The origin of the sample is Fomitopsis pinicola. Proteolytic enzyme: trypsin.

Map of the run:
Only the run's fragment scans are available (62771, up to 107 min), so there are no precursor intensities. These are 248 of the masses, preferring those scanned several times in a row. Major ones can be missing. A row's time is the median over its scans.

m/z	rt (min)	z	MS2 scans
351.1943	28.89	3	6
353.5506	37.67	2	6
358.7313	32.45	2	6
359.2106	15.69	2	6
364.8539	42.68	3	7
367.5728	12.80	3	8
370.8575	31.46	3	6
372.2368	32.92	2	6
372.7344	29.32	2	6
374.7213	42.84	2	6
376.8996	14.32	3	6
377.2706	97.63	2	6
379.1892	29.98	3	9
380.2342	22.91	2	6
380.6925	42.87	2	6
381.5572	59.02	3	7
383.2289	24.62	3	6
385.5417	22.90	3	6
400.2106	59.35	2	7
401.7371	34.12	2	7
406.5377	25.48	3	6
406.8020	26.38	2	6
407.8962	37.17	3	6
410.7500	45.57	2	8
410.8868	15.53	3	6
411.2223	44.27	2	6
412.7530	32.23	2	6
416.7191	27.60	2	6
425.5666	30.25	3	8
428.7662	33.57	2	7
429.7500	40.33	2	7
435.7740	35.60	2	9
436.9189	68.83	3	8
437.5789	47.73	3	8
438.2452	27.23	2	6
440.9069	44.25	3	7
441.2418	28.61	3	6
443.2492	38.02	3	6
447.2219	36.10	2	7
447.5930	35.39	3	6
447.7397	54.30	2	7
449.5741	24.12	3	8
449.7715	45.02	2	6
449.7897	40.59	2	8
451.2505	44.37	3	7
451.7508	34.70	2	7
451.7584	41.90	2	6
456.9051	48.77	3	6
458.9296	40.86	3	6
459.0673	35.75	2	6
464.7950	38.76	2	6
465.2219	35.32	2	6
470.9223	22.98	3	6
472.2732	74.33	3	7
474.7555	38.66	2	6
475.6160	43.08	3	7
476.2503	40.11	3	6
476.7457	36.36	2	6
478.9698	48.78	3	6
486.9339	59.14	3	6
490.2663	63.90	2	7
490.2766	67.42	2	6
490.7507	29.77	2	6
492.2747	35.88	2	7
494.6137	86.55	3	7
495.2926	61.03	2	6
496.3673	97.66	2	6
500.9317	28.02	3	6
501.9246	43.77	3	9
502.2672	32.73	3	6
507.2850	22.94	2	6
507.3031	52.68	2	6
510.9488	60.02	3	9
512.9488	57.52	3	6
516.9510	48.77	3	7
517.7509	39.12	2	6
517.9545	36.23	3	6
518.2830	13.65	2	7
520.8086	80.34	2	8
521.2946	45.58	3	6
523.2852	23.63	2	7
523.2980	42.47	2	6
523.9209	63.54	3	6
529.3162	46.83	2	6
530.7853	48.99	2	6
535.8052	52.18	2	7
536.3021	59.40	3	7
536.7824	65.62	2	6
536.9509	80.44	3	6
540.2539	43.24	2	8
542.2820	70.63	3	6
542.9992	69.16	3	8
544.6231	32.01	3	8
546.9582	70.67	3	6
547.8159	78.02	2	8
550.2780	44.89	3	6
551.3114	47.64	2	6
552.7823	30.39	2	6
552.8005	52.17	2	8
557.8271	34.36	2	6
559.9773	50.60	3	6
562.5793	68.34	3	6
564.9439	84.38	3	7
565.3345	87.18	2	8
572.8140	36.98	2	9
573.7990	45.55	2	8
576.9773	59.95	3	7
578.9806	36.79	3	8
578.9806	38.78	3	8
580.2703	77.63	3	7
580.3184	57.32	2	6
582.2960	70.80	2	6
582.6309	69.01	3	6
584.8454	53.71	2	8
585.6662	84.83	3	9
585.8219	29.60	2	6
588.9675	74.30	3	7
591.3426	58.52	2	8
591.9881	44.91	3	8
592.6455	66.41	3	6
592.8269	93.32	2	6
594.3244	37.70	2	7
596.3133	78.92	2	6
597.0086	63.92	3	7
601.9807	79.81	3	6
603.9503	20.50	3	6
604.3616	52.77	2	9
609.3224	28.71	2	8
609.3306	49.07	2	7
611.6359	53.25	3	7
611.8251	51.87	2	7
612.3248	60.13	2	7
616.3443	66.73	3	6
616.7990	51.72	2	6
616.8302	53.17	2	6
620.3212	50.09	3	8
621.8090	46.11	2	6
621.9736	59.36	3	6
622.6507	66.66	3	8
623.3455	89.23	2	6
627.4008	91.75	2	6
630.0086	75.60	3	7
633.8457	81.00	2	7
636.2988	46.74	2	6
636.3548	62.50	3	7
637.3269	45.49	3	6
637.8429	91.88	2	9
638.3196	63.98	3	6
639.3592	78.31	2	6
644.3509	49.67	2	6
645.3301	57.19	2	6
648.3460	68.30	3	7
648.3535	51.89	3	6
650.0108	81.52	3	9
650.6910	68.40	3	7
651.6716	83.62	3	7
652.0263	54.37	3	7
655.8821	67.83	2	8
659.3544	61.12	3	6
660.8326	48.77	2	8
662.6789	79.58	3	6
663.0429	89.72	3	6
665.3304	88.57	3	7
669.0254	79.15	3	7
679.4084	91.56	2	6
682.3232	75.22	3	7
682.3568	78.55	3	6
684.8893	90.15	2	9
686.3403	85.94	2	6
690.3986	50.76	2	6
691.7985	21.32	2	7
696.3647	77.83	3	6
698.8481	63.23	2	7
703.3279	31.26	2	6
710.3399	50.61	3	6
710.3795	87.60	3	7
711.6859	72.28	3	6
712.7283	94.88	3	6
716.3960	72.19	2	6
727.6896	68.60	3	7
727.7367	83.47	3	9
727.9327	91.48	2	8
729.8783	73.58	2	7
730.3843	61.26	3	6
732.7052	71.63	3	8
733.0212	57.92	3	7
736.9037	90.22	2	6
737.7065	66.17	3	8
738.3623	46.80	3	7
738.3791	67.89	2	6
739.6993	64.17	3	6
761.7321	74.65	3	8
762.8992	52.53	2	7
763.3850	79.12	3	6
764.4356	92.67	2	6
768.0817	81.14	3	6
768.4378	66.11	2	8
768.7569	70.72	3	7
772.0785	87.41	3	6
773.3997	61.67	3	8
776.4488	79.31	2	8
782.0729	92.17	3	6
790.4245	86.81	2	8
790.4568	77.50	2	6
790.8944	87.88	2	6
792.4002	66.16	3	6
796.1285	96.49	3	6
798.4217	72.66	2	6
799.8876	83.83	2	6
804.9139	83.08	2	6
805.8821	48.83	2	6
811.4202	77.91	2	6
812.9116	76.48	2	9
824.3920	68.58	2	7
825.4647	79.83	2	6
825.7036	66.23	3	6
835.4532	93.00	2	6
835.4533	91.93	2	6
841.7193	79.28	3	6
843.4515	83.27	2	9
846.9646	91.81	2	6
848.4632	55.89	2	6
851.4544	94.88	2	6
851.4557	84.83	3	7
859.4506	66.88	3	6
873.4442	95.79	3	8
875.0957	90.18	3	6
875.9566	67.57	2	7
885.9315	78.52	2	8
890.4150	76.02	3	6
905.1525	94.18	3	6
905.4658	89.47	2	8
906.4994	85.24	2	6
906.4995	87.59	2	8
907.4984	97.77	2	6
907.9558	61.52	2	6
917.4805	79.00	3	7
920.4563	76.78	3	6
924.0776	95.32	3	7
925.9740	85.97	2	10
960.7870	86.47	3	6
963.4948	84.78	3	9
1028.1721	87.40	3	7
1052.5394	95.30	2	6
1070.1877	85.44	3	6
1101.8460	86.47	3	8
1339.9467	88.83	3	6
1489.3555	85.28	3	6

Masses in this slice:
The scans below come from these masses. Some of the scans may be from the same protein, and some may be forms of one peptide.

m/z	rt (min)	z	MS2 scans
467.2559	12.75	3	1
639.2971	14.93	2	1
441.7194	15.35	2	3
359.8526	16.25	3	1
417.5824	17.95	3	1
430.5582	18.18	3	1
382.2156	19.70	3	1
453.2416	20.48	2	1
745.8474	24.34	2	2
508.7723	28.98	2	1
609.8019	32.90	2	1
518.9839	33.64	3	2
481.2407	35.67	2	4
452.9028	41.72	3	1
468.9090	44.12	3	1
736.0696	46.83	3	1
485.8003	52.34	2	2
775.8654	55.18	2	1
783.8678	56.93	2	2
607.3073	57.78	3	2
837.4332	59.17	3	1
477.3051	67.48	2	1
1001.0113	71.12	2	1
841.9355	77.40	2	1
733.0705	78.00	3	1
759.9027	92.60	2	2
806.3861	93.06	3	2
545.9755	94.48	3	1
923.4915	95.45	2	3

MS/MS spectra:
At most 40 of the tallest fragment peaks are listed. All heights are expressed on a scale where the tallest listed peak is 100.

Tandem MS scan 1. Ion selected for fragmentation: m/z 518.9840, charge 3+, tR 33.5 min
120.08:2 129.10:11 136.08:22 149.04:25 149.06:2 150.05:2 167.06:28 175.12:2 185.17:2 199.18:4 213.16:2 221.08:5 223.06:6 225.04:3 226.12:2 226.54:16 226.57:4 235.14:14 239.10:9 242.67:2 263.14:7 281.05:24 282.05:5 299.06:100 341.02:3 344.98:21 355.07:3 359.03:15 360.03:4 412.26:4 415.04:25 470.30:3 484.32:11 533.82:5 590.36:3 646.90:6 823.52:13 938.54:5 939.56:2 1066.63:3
Matched peaks:
136.08	immonium Y
175.12	y1
235.14	a2
242.67	y4²⁺
263.14	b2
412.26	y7²⁺
470.30	int LIKD
484.32	y4
533.82	y9²⁺
590.36	y10²⁺
646.90	y11²⁺
823.52	y7
938.54	y8
1066.63	y9
Sequences that fit: {"YVLIKDPNKPVLR": "99%"}

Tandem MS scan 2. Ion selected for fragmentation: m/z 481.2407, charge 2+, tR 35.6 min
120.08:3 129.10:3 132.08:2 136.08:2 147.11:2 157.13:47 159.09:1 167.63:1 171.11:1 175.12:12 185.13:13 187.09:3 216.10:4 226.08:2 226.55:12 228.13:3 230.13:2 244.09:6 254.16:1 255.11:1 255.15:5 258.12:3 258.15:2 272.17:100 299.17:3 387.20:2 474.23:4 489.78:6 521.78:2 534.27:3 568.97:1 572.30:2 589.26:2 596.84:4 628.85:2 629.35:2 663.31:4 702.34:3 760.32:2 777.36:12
Matched peaks:
120.08	immonium F
157.13	a2
175.12	y1
185.13	b2
216.10	int NE-CO
226.08	int NE-H2O
228.13	int LN
244.09	int NE
254.16	y2-H2O
255.15	y2-NH3
272.17	y2
299.17	b3
387.20	y3
534.27	y4
663.31	y5
760.32	y6-NH3
777.36	y6
Sequences that fit: {"ALNEFDPR": "99%"}

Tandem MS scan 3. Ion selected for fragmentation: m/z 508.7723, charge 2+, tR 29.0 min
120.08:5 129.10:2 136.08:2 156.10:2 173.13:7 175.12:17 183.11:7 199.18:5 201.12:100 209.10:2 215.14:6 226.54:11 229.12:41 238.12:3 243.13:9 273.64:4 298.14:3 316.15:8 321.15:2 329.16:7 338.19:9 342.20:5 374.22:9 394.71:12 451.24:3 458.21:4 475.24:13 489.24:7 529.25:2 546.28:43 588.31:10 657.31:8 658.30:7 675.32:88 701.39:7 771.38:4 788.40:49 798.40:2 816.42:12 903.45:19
Matched peaks:
173.13	a2
175.12	y1
183.11	b2-H2O
201.12	b2
298.14	b3-H2O
316.15	b3
374.22	y3
489.24	y4
588.31	y5
701.39	y6
816.42	y7
903.45	y8
Sequences that fit: {"ISDLVDAQR": "99%"}
Apparently also in the isolation window: DLIEAHYR, 2+, precursor 508.76. Ions: b2 229.12, b3 342.20, y3 475.24, y4 546.28, y5 675.32, y6 788.40

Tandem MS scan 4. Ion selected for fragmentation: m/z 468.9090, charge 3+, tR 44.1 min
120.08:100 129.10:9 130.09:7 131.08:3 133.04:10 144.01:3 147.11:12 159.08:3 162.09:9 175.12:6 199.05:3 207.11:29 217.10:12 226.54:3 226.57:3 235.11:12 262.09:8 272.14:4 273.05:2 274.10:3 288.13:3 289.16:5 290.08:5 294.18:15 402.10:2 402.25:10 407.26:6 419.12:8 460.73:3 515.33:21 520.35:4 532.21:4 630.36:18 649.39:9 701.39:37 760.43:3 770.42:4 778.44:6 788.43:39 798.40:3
Matched peaks: no ion series assigned
Sequences that fit: no peptide assigned
Several fragments fit a peptide of similar m/z: C[Carbamidomethyl]EEILFK, 2+, precursor 469.74. Ions: y1 147.11, b2 290.08, y2 294.18, y3 407.26, b3 419.12, y4 520.35, b4 532.21, y5 649.39, y6 778.44

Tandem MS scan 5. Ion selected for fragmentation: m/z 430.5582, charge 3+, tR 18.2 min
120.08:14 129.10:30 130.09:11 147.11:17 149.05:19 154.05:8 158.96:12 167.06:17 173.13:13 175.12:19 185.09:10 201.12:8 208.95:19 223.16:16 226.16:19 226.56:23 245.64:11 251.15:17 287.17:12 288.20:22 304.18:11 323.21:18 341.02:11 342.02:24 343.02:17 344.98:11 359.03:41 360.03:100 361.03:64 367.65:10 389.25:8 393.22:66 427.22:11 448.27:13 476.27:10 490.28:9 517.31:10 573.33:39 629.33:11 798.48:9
Matched peaks:
120.08	immonium F
175.12	y1
288.20	y2
304.18	b2
389.25	y3
517.31	y4
629.33	y5-NH3
Sequences that fit: {"FRPNEEQTIR": "90%"}
Apparently also in the isolation window: HLAAPPKPSIEK, 3+, precursor 429.92. Ions: y1 147.11, b2 251.15, b4 393.22, y4 476.27, b5 490.28, y5 573.33, y7 798.48

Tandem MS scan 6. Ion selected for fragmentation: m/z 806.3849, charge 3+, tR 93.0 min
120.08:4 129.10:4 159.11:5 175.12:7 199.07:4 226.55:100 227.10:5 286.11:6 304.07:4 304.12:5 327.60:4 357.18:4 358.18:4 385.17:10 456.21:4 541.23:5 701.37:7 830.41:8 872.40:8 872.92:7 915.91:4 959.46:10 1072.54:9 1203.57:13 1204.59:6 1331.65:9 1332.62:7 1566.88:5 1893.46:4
Matched peaks:
120.08	immonium F
175.12	y1
199.07	b2-H2O
286.11	b3-H2O
304.12	b3
385.17	b4-H2O
456.21	b5-H2O
701.37	y5
830.41	y6
872.40	y13²⁺
959.46	y7
1072.54	y8
1203.57	y9
1331.65	y10
Sequences that fit: {"ESSVAISPEWQMLEEIEFHR": "90%"}

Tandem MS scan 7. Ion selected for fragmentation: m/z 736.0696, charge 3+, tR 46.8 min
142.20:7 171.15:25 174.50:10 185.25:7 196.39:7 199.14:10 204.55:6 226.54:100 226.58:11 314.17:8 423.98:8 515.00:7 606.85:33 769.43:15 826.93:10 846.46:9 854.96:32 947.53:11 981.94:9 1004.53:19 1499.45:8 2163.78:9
Matched peaks:
171.15	a2
199.14	b2
314.17	b3
606.85	y11²⁺
769.43	y14²⁺
854.96	y16²⁺
1004.53	y19²⁺
Sequences that fit: {"VVDALGNPIDGKGPINVSERR": "90%"}

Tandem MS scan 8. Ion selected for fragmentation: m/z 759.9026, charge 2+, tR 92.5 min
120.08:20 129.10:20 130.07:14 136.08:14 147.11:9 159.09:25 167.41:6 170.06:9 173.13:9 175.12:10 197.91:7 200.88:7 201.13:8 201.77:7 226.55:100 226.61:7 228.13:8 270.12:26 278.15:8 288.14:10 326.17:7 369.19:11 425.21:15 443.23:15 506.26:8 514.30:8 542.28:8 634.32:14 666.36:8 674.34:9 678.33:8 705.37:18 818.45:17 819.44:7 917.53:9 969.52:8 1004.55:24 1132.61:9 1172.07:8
Matched peaks:
129.10	y1-H2O
147.11	y1
159.09	immonium W
270.12	b2-H2O
278.15	y2
288.14	b2
369.19	b3-H2O
506.26	y4
634.32	y6
705.37	y7
818.45	y8
917.53	y9
1004.55	y10
1132.61	y11
Sequences that fit: {"WTVQSVLAGADLMK": "99%"}

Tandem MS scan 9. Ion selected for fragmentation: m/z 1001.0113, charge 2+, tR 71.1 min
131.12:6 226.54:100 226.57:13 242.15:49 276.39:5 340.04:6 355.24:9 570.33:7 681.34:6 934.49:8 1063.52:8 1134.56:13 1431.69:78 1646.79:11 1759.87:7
Matched peaks:
242.15	b2
355.24	b3
570.33	b5
934.49	y8
1063.52	y9
1134.56	y10
1431.69	y13
1646.79	y15
1759.87	y16
Sequences that fit: {"IQLSQPEAAESLTTDLER": "90%"}

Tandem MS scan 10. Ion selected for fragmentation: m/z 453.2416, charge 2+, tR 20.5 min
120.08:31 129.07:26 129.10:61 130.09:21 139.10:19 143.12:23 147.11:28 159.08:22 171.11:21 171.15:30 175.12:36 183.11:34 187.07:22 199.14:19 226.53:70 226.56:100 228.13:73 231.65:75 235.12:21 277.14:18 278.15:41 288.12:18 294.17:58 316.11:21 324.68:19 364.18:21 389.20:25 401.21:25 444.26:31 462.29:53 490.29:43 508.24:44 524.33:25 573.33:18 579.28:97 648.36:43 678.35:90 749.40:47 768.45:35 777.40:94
Matched peaks:
129.07	b2
129.10	y1-H2O
130.09	y1-NH3
147.11	y1
228.13	b3
278.15	y2
508.24	y4
579.28	y5
678.35	y6
Sequences that fit: {"GAVVATEMK": "99%"}

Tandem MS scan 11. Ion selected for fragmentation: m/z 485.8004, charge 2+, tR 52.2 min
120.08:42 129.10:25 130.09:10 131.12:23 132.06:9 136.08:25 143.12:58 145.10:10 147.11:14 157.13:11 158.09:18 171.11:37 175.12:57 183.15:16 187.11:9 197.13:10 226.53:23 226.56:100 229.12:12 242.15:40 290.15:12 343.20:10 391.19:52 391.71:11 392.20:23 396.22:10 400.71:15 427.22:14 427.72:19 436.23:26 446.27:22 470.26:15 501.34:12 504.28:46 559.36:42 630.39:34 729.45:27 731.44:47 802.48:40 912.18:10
Matched peaks:
129.10	y1-H2O
130.09	y1-NH3
147.11	y1
242.15	b2
470.26	b4
501.34	y4
630.39	y5
729.45	y6
Sequences that fit: {"LQVEIQLK": "90%"}
Apparently also in the isolation window: GLATALALSR, 2+, precursor 486.80. Ions: b2 171.11, y1 175.12, b4 343.20, y4 446.27, y5 559.36, y7 731.44, y8 802.48

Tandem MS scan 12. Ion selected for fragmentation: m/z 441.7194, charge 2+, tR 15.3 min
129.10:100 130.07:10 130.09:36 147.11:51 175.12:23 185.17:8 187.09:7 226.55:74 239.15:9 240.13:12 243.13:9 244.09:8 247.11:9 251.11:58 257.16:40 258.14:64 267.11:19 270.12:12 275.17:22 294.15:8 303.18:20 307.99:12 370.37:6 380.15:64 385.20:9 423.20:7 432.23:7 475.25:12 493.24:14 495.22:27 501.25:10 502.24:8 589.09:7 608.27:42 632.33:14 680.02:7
Matched peaks:
129.10	y1-H2O
130.09	y1-NH3
147.11	y1
243.13	int EL
251.11	b2
257.16	y2-H2O
258.14	y2-NH3
267.11	int HE
275.17	y2
380.15	b3
385.20	y6²⁺
493.24	b4
495.22	int HELD
608.27	b5
632.33	y5
Sequences that fit: {"[Acetyl]-AHELDQK": "99%"}

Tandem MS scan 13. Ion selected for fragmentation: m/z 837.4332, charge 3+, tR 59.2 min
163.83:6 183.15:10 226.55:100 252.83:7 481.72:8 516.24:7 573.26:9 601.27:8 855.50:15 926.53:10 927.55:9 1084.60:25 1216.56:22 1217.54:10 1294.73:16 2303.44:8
Matched peaks: no ion series assigned
Sequences that fit: unassigned

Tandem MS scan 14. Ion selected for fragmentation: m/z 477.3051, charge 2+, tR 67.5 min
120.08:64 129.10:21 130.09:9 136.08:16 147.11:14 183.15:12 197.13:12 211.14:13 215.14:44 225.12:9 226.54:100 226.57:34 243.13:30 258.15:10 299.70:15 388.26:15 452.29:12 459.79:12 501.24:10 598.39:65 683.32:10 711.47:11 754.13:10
Matched peaks:
129.10	y1-H2O
130.09	y1-NH3
147.11	y1
183.15	int IP-CO
211.14	int IP
215.14	a2
225.12	b2-H2O
243.13	b2
258.15	y2-NH3
299.70	y5²⁺
388.26	y3
452.29	int PLLQ
598.39	y5
711.47	y6
Sequences that fit: {"ELIPLLQK": "98%"}

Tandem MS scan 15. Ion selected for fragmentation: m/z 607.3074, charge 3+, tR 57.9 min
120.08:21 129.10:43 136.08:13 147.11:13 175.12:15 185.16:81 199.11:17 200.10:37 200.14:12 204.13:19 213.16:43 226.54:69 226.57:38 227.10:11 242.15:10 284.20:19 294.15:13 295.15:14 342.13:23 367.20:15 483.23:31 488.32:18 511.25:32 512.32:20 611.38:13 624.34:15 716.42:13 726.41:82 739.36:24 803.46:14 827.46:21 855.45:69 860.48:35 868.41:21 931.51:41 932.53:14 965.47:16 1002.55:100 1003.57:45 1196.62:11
Matched peaks:
129.10	y1-H2O
136.08	immonium Y
147.11	y1
204.13	y2
342.13	int DEP
367.20	y3
483.23	y9²⁺
511.25	y5
512.32	b4
611.38	b5
624.34	y6
726.41	b6
739.36	y7
827.46	a7
855.45	b7
868.41	y8
965.47	y9
Sequences that fit: {"LRLEVDEPEDLGSYGK": "99%"}
Apparently also in the isolation window: LVAAGSLDTIVR, 2+, precursor 607.86. Ions: y1 175.12, b2 213.16, b3 284.20, y4 488.32, y7 803.46, y8 860.48, y10 1002.55

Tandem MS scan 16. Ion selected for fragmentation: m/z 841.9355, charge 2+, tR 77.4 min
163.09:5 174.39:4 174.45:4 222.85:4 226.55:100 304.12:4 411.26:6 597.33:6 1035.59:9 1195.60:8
Matched peaks:
597.33	y5
1035.59	y9
1195.60	y10
Sequences that fit: {"C[Carbamidomethyl]LTLC[Carbamidomethyl]PELVPPEVR": "60%", "something else": "40%"}

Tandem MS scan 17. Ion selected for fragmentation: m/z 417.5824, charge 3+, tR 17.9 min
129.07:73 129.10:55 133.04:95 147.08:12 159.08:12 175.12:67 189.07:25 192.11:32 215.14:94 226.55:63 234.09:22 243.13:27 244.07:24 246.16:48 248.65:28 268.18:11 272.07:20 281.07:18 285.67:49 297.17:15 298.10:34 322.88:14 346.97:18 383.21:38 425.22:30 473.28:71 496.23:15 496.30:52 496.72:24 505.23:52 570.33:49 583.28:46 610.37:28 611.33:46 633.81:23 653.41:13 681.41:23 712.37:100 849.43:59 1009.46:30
Matched peaks:
175.12	y1
246.16	y2
268.18	b2-NH3
285.67	y6²⁺
297.17	b5-NH3²⁺
473.28	y5
570.33	y6
610.37	b5
653.41	a6
681.41	b6
Sequences that fit: {"KRPLDAPGGLAR": "90%"}

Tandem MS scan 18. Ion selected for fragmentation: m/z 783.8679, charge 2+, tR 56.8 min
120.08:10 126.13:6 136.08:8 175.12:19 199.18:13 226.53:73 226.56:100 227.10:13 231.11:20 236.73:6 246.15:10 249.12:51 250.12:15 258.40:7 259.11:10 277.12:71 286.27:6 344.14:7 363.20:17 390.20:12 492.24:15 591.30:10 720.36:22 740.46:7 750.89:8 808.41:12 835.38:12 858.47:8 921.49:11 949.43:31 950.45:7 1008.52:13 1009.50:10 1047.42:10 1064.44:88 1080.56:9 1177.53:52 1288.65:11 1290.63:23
Matched peaks:
120.08	immonium F
175.12	y1
249.12	a2
259.11	b2-H2O
277.12	b2
363.20	y3
390.20	b3
492.24	y4
591.30	y5
720.36	y6
835.38	y7
949.43	y8
1047.42	y9-NH3
1064.44	y9
1177.53	y10
1290.63	y11
Sequences that fit: {"EFIIDNDEVESTR": "99%"}

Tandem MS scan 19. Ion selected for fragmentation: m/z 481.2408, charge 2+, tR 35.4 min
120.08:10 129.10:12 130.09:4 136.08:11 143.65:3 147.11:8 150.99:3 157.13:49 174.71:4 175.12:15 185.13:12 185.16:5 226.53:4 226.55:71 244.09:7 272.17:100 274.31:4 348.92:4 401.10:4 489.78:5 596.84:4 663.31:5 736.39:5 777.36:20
Same precursor as scan 2 and at about the same time. Shared peaks include scan 2's b2, y1, y2, y5 and y6.
Matched peaks:
120.08	immonium F
157.13	a2
175.12	y1
185.13	b2
244.09	int NE
272.17	y2
663.31	y5
777.36	y6
Sequences that fit: {"ALNEFDPR": "98%"}

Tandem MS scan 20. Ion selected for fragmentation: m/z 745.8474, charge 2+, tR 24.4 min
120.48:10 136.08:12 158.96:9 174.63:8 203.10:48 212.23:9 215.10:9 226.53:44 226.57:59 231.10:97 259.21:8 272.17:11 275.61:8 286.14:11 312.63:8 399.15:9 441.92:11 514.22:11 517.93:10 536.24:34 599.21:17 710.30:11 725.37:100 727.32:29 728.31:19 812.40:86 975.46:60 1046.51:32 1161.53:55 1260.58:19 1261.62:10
Matched peaks:
136.08	immonium Y
203.10	a2
215.10	int VD
231.10	b2
272.17	y2
286.14	int VDA
725.37	y7
812.40	y8
975.46	y9
1046.51	y10
1161.53	y11
Sequences that fit: {"TEVDAYSPGQGNPR": "99%"}

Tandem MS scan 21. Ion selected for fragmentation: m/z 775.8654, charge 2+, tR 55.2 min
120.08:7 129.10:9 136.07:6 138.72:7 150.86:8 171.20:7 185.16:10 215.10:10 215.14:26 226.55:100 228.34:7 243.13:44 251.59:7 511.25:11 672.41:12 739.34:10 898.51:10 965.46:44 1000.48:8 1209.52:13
Compared with scan 15, this peptide measures about 269.18 Da lighter. The peaks in common include scan 15's y5 and y9. Shifted by that mass: scan 15's b4 to 243.13 (b2 here).
Matched peaks:
129.10	y1-H2O
136.07	immonium Y
215.10	int VD
215.14	a2
243.13	b2
511.25	y5
965.46	y9
1209.52	y11
Sequences that fit: {"LEVDEPEDLGSYGK": "90%"}

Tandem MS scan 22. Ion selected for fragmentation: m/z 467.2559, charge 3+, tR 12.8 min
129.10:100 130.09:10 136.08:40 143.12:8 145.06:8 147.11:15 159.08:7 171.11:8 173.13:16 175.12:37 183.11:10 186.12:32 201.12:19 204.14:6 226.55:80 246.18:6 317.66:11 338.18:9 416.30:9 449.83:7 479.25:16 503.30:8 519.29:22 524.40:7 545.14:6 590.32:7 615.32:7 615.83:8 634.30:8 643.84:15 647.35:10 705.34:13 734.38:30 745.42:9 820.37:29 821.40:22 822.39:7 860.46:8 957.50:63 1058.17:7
Matched peaks:
143.12	a2
171.11	b2
175.12	y1
416.30	y3
479.25	y8²⁺
615.32	y11²⁺
643.84	y12²⁺
745.42	y6
860.46	y7
957.50	y8
Sequences that fit: {"LGSGKPDAEEIKR": "99%"}

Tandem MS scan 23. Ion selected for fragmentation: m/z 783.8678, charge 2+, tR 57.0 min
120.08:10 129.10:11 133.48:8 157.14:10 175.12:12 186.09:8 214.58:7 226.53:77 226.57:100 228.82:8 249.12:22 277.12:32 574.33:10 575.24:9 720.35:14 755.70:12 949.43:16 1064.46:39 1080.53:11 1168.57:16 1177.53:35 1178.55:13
The same precursor as scan 18 and at about the same time. Shared peaks include scan 18's b2, y1, y6, y8, y9 and y10.
Matched peaks:
120.08	immonium F
175.12	y1
249.12	a2
277.12	b2
720.35	y6
949.43	y8
1064.46	y9
1177.53	y10
Sequences that fit: {"EFIIDNDEVESTR": "99%"}

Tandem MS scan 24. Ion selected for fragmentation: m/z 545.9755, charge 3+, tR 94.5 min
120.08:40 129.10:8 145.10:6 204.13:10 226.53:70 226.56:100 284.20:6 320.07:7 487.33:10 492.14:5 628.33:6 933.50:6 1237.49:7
Matched peaks:
120.08	immonium F
129.10	y1-H2O
204.13	y2
284.20	int LAV
487.33	y5
628.33	b6
Sequences that fit: {"KVGLDDFNFLAVLGK": "60%", "something else": "40%"}

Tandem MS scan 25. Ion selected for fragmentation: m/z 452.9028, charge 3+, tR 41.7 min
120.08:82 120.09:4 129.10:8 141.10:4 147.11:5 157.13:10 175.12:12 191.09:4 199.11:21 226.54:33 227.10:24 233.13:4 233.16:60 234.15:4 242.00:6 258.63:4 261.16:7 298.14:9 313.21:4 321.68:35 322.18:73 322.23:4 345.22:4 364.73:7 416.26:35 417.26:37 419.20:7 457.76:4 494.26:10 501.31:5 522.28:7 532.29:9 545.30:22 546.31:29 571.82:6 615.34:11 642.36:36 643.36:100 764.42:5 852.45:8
Matched peaks:
120.08	immonium F
129.10	y1-H2O
147.11	y1
199.11	y3²⁺
234.15	y2
419.20	b3
494.26	y4
532.29	b4
Sequences that fit: {"FRDIPYAPYSK": "99%"}

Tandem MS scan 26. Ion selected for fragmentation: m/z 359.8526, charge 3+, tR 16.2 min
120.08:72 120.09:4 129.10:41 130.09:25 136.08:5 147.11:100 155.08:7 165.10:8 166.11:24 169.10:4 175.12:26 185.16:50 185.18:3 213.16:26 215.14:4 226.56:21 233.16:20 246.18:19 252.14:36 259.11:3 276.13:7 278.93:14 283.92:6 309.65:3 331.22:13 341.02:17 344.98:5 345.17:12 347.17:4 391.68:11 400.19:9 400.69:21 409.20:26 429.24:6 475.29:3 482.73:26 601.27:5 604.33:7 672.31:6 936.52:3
Matched peaks:
120.08	immonium F
166.11	y2²⁺
175.12	y1
233.16	a2
252.14	y4²⁺
276.13	int FQ
309.65	y5²⁺
331.22	y2
345.17	y6²⁺
347.17	int FQA
400.19	y7-H2O²⁺
400.69	y7-NH3²⁺
409.20	y7²⁺
482.73	y8²⁺
601.27	y5-NH3
672.31	y6-NH3
Sequences that fit: {"LFQADGDRR": "99%"}

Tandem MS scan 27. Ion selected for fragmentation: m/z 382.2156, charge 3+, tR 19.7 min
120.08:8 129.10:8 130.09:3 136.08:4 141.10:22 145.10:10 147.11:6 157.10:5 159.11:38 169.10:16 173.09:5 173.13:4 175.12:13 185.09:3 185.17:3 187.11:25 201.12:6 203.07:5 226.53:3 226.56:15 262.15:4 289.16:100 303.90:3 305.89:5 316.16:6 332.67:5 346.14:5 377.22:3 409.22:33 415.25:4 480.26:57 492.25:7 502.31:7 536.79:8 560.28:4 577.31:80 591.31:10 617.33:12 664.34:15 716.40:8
Against scan 3, the neutral mass is about 128.09 Da heavier. Recurring here: that scan's b2. Shifted by that mass: scan 3's y3 to 502.31 (y4 here), y4 to 617.33 (y5 here), y5 to 716.40 (y6 here).
Matched peaks:
129.10	y1-H2O
130.09	y1-NH3
147.11	y1
173.13	a2
201.12	b2
415.25	y7²⁺
502.31	y4
617.33	y5
716.40	y6
Sequences that fit: {"ISDLVDAQRK": "90%"}

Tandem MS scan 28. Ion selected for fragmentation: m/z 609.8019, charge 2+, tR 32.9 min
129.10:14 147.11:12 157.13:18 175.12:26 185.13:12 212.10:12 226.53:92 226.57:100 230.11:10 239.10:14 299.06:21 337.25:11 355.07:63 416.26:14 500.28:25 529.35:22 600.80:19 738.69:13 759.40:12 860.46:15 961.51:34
Matched peaks:
175.12	y1
230.11	a2
416.26	y3
529.35	y4
600.80	parent-H2O²⁺
759.40	y6
860.46	y7
961.51	y8
Sequences that fit: {"QETTDDILQR": "99%"}

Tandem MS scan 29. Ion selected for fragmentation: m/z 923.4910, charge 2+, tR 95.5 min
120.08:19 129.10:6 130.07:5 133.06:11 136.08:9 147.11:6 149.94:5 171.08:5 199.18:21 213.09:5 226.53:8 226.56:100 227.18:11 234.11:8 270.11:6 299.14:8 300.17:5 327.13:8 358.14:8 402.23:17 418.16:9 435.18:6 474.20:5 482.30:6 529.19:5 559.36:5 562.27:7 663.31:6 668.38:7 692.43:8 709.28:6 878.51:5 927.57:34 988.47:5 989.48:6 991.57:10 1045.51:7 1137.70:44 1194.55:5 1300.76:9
Matched peaks:
129.10	y1-H2O
136.08	immonium Y
147.11	y1
171.08	b2-H2O
358.14	int NDQ
418.16	b4
482.30	int PTGLL
529.19	b5-NH3
559.36	y4
668.38	int PTGLLW
709.28	b6
927.57	y8
1137.70	y10
1300.76	y11
Sequences that fit: {"STNDQYPIPTGLLWIK": "90%"}

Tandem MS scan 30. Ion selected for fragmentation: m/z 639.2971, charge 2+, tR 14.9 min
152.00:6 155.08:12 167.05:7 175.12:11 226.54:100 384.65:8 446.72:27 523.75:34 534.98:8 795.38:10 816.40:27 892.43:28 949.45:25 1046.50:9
Matched peaks:
155.08	int PG
175.12	y1
446.72	y9²⁺
523.75	y11²⁺
795.38	y8
892.43	y9
949.45	y10
1046.50	y11
Sequences that fit: {"SGSPGPGGTGYGQR": "90%"}

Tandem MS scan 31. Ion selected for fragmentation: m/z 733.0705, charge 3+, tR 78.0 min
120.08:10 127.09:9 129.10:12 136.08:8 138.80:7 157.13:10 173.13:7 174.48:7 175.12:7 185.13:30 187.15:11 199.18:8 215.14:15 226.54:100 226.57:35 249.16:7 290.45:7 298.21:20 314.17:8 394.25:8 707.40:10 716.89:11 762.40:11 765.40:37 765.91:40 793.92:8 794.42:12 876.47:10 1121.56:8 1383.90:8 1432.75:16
Matched peaks:
157.13	a2
175.12	y1
185.13	b2
298.21	b3
314.17	int IEA
707.40	y6
716.89	y13²⁺
765.40	y14²⁺
765.91	y14²⁺ 13C
793.92	y15²⁺
794.42	y15²⁺ 13C
1121.56	y10
1432.75	y13
Sequences that fit: {"IAIIEAGPPTLDDLAHVQPAR": "90%"}

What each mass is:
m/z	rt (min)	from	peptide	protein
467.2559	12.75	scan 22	LGSGKPDAEEIKR	protein kinase C (S8EJ91)
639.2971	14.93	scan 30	SGSPGPGGTGYGQR	protein kinase C (S8EJ91)
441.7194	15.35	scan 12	[Acetyl]-AHELDQK	protein kinase C (S8EJ91)
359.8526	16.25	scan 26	LFQADGDRR	protein kinase C (S8EJ91)
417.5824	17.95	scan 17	KRPLDAPGGLAR	protein kinase C (S8EJ91)
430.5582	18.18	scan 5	FRPNEEQTIR	Glucose-methanol-choline oxidoreductase N-terminal domain-containing protein (S8E633)
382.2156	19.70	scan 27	ISDLVDAQRK	protein kinase C (S8EJ91)
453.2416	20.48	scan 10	GAVVATEMK	Eukaryotic translation initiation factor 3 subunit D (S8E0R4)
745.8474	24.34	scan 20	TEVDAYSPGQGNPR	Eukaryotic translation initiation factor 3 subunit D (S8E0R4)
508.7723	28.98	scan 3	ISDLVDAQR	protein kinase C (S8EJ91)
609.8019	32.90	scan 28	QETTDDILQR	FAD dependent oxidoreductase domain-containing protein (S8DNT0)
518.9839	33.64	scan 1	YVLIKDPNKPVLR	Eukaryotic translation initiation factor 3 subunit D (S8E0R4)
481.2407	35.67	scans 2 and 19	ALNEFDPR	Eukaryotic translation initiation factor 3 subunit D (S8E0R4)
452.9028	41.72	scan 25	FRDIPYAPYSK	Eukaryotic translation initiation factor 3 subunit D (S8E0R4)
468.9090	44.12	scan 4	unassigned	-
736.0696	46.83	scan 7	VVDALGNPIDGKGPINVSERR	ATP synthase subunit alpha (S8DM23)
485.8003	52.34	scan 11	LQVEIQLK	protein kinase C (S8EJ91)
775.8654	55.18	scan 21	LEVDEPEDLGSYGK	Eukaryotic translation initiation factor 3 subunit D (S8E0R4)
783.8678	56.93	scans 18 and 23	EFIIDNDEVESTR	protein kinase C (S8EJ91)
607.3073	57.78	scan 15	LRLEVDEPEDLGSYGK	Eukaryotic translation initiation factor 3 subunit D (S8E0R4)
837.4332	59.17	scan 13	unassigned	-
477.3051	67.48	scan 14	ELIPLLQK	Glucose-methanol-choline oxidoreductase N-terminal domain-containing protein (S8E633)
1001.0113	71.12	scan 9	IQLSQPEAAESLTTDLER	protein kinase C (S8EJ91)
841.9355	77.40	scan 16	C[Carbamidomethyl]LTLC[Carbamidomethyl]PELVPPEVR (uncertain)	FAD dependent oxidoreductase domain-containing protein (S8DNT0), if the peptide is right
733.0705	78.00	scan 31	IAIIEAGPPTLDDLAHVQPAR	Glucose-methanol-choline oxidoreductase N-terminal domain-containing protein (S8E633)
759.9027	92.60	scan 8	WTVQSVLAGADLMK	Eukaryotic translation initiation factor 3 subunit D (S8E0R4)
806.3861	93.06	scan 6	ESSVAISPEWQMLEEIEFHR	Eukaryotic translation initiation factor 3 subunit D (S8E0R4)
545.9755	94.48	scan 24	KVGLDDFNFLAVLGK (uncertain)	protein kinase C (S8EJ91), if the peptide is right
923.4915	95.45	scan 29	STNDQYPIPTGLLWIK	protein kinase C (S8EJ91)

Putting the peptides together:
- Scans 1, 2, 6, 8, 10, 15, 19, 20, 21 and 25: 9 peptides of Eukaryotic translation initiation factor 3 subunit D (FOMPIDRAFT_97722, S8E0R4, Fomitopsis schrenkii). These scans cover residues 30-40, 173-192, 196-211, 410-423, 433-440, 459-467, 476-489 and 547-559 of its 587 residues.
- Scans 3, 9, 11, 12, 17, 18, 22, 23, 26, 27, 29 and 30: 11 peptides of protein kinase C (FOMPIDRAFT_1112130, S8EJ91, Fomitopsis schrenkii). These scans cover residues 15-21, 92-105, 182-189, 198-206, 340-365, 452-463, 638-655, 821-833 and 1030-1042 of its 1114 residues. Scan 24 may belong here too.
- Scans 5, 14 and 31: 3 peptides of Glucose-methanol-choline oxidoreductase N-terminal domain-containing protein (FOMPIDRAFT_156775, S8E633, Fomitopsis schrenkii). These scans cover residues 35-55, 126-133 and 252-261 of its 601 residues.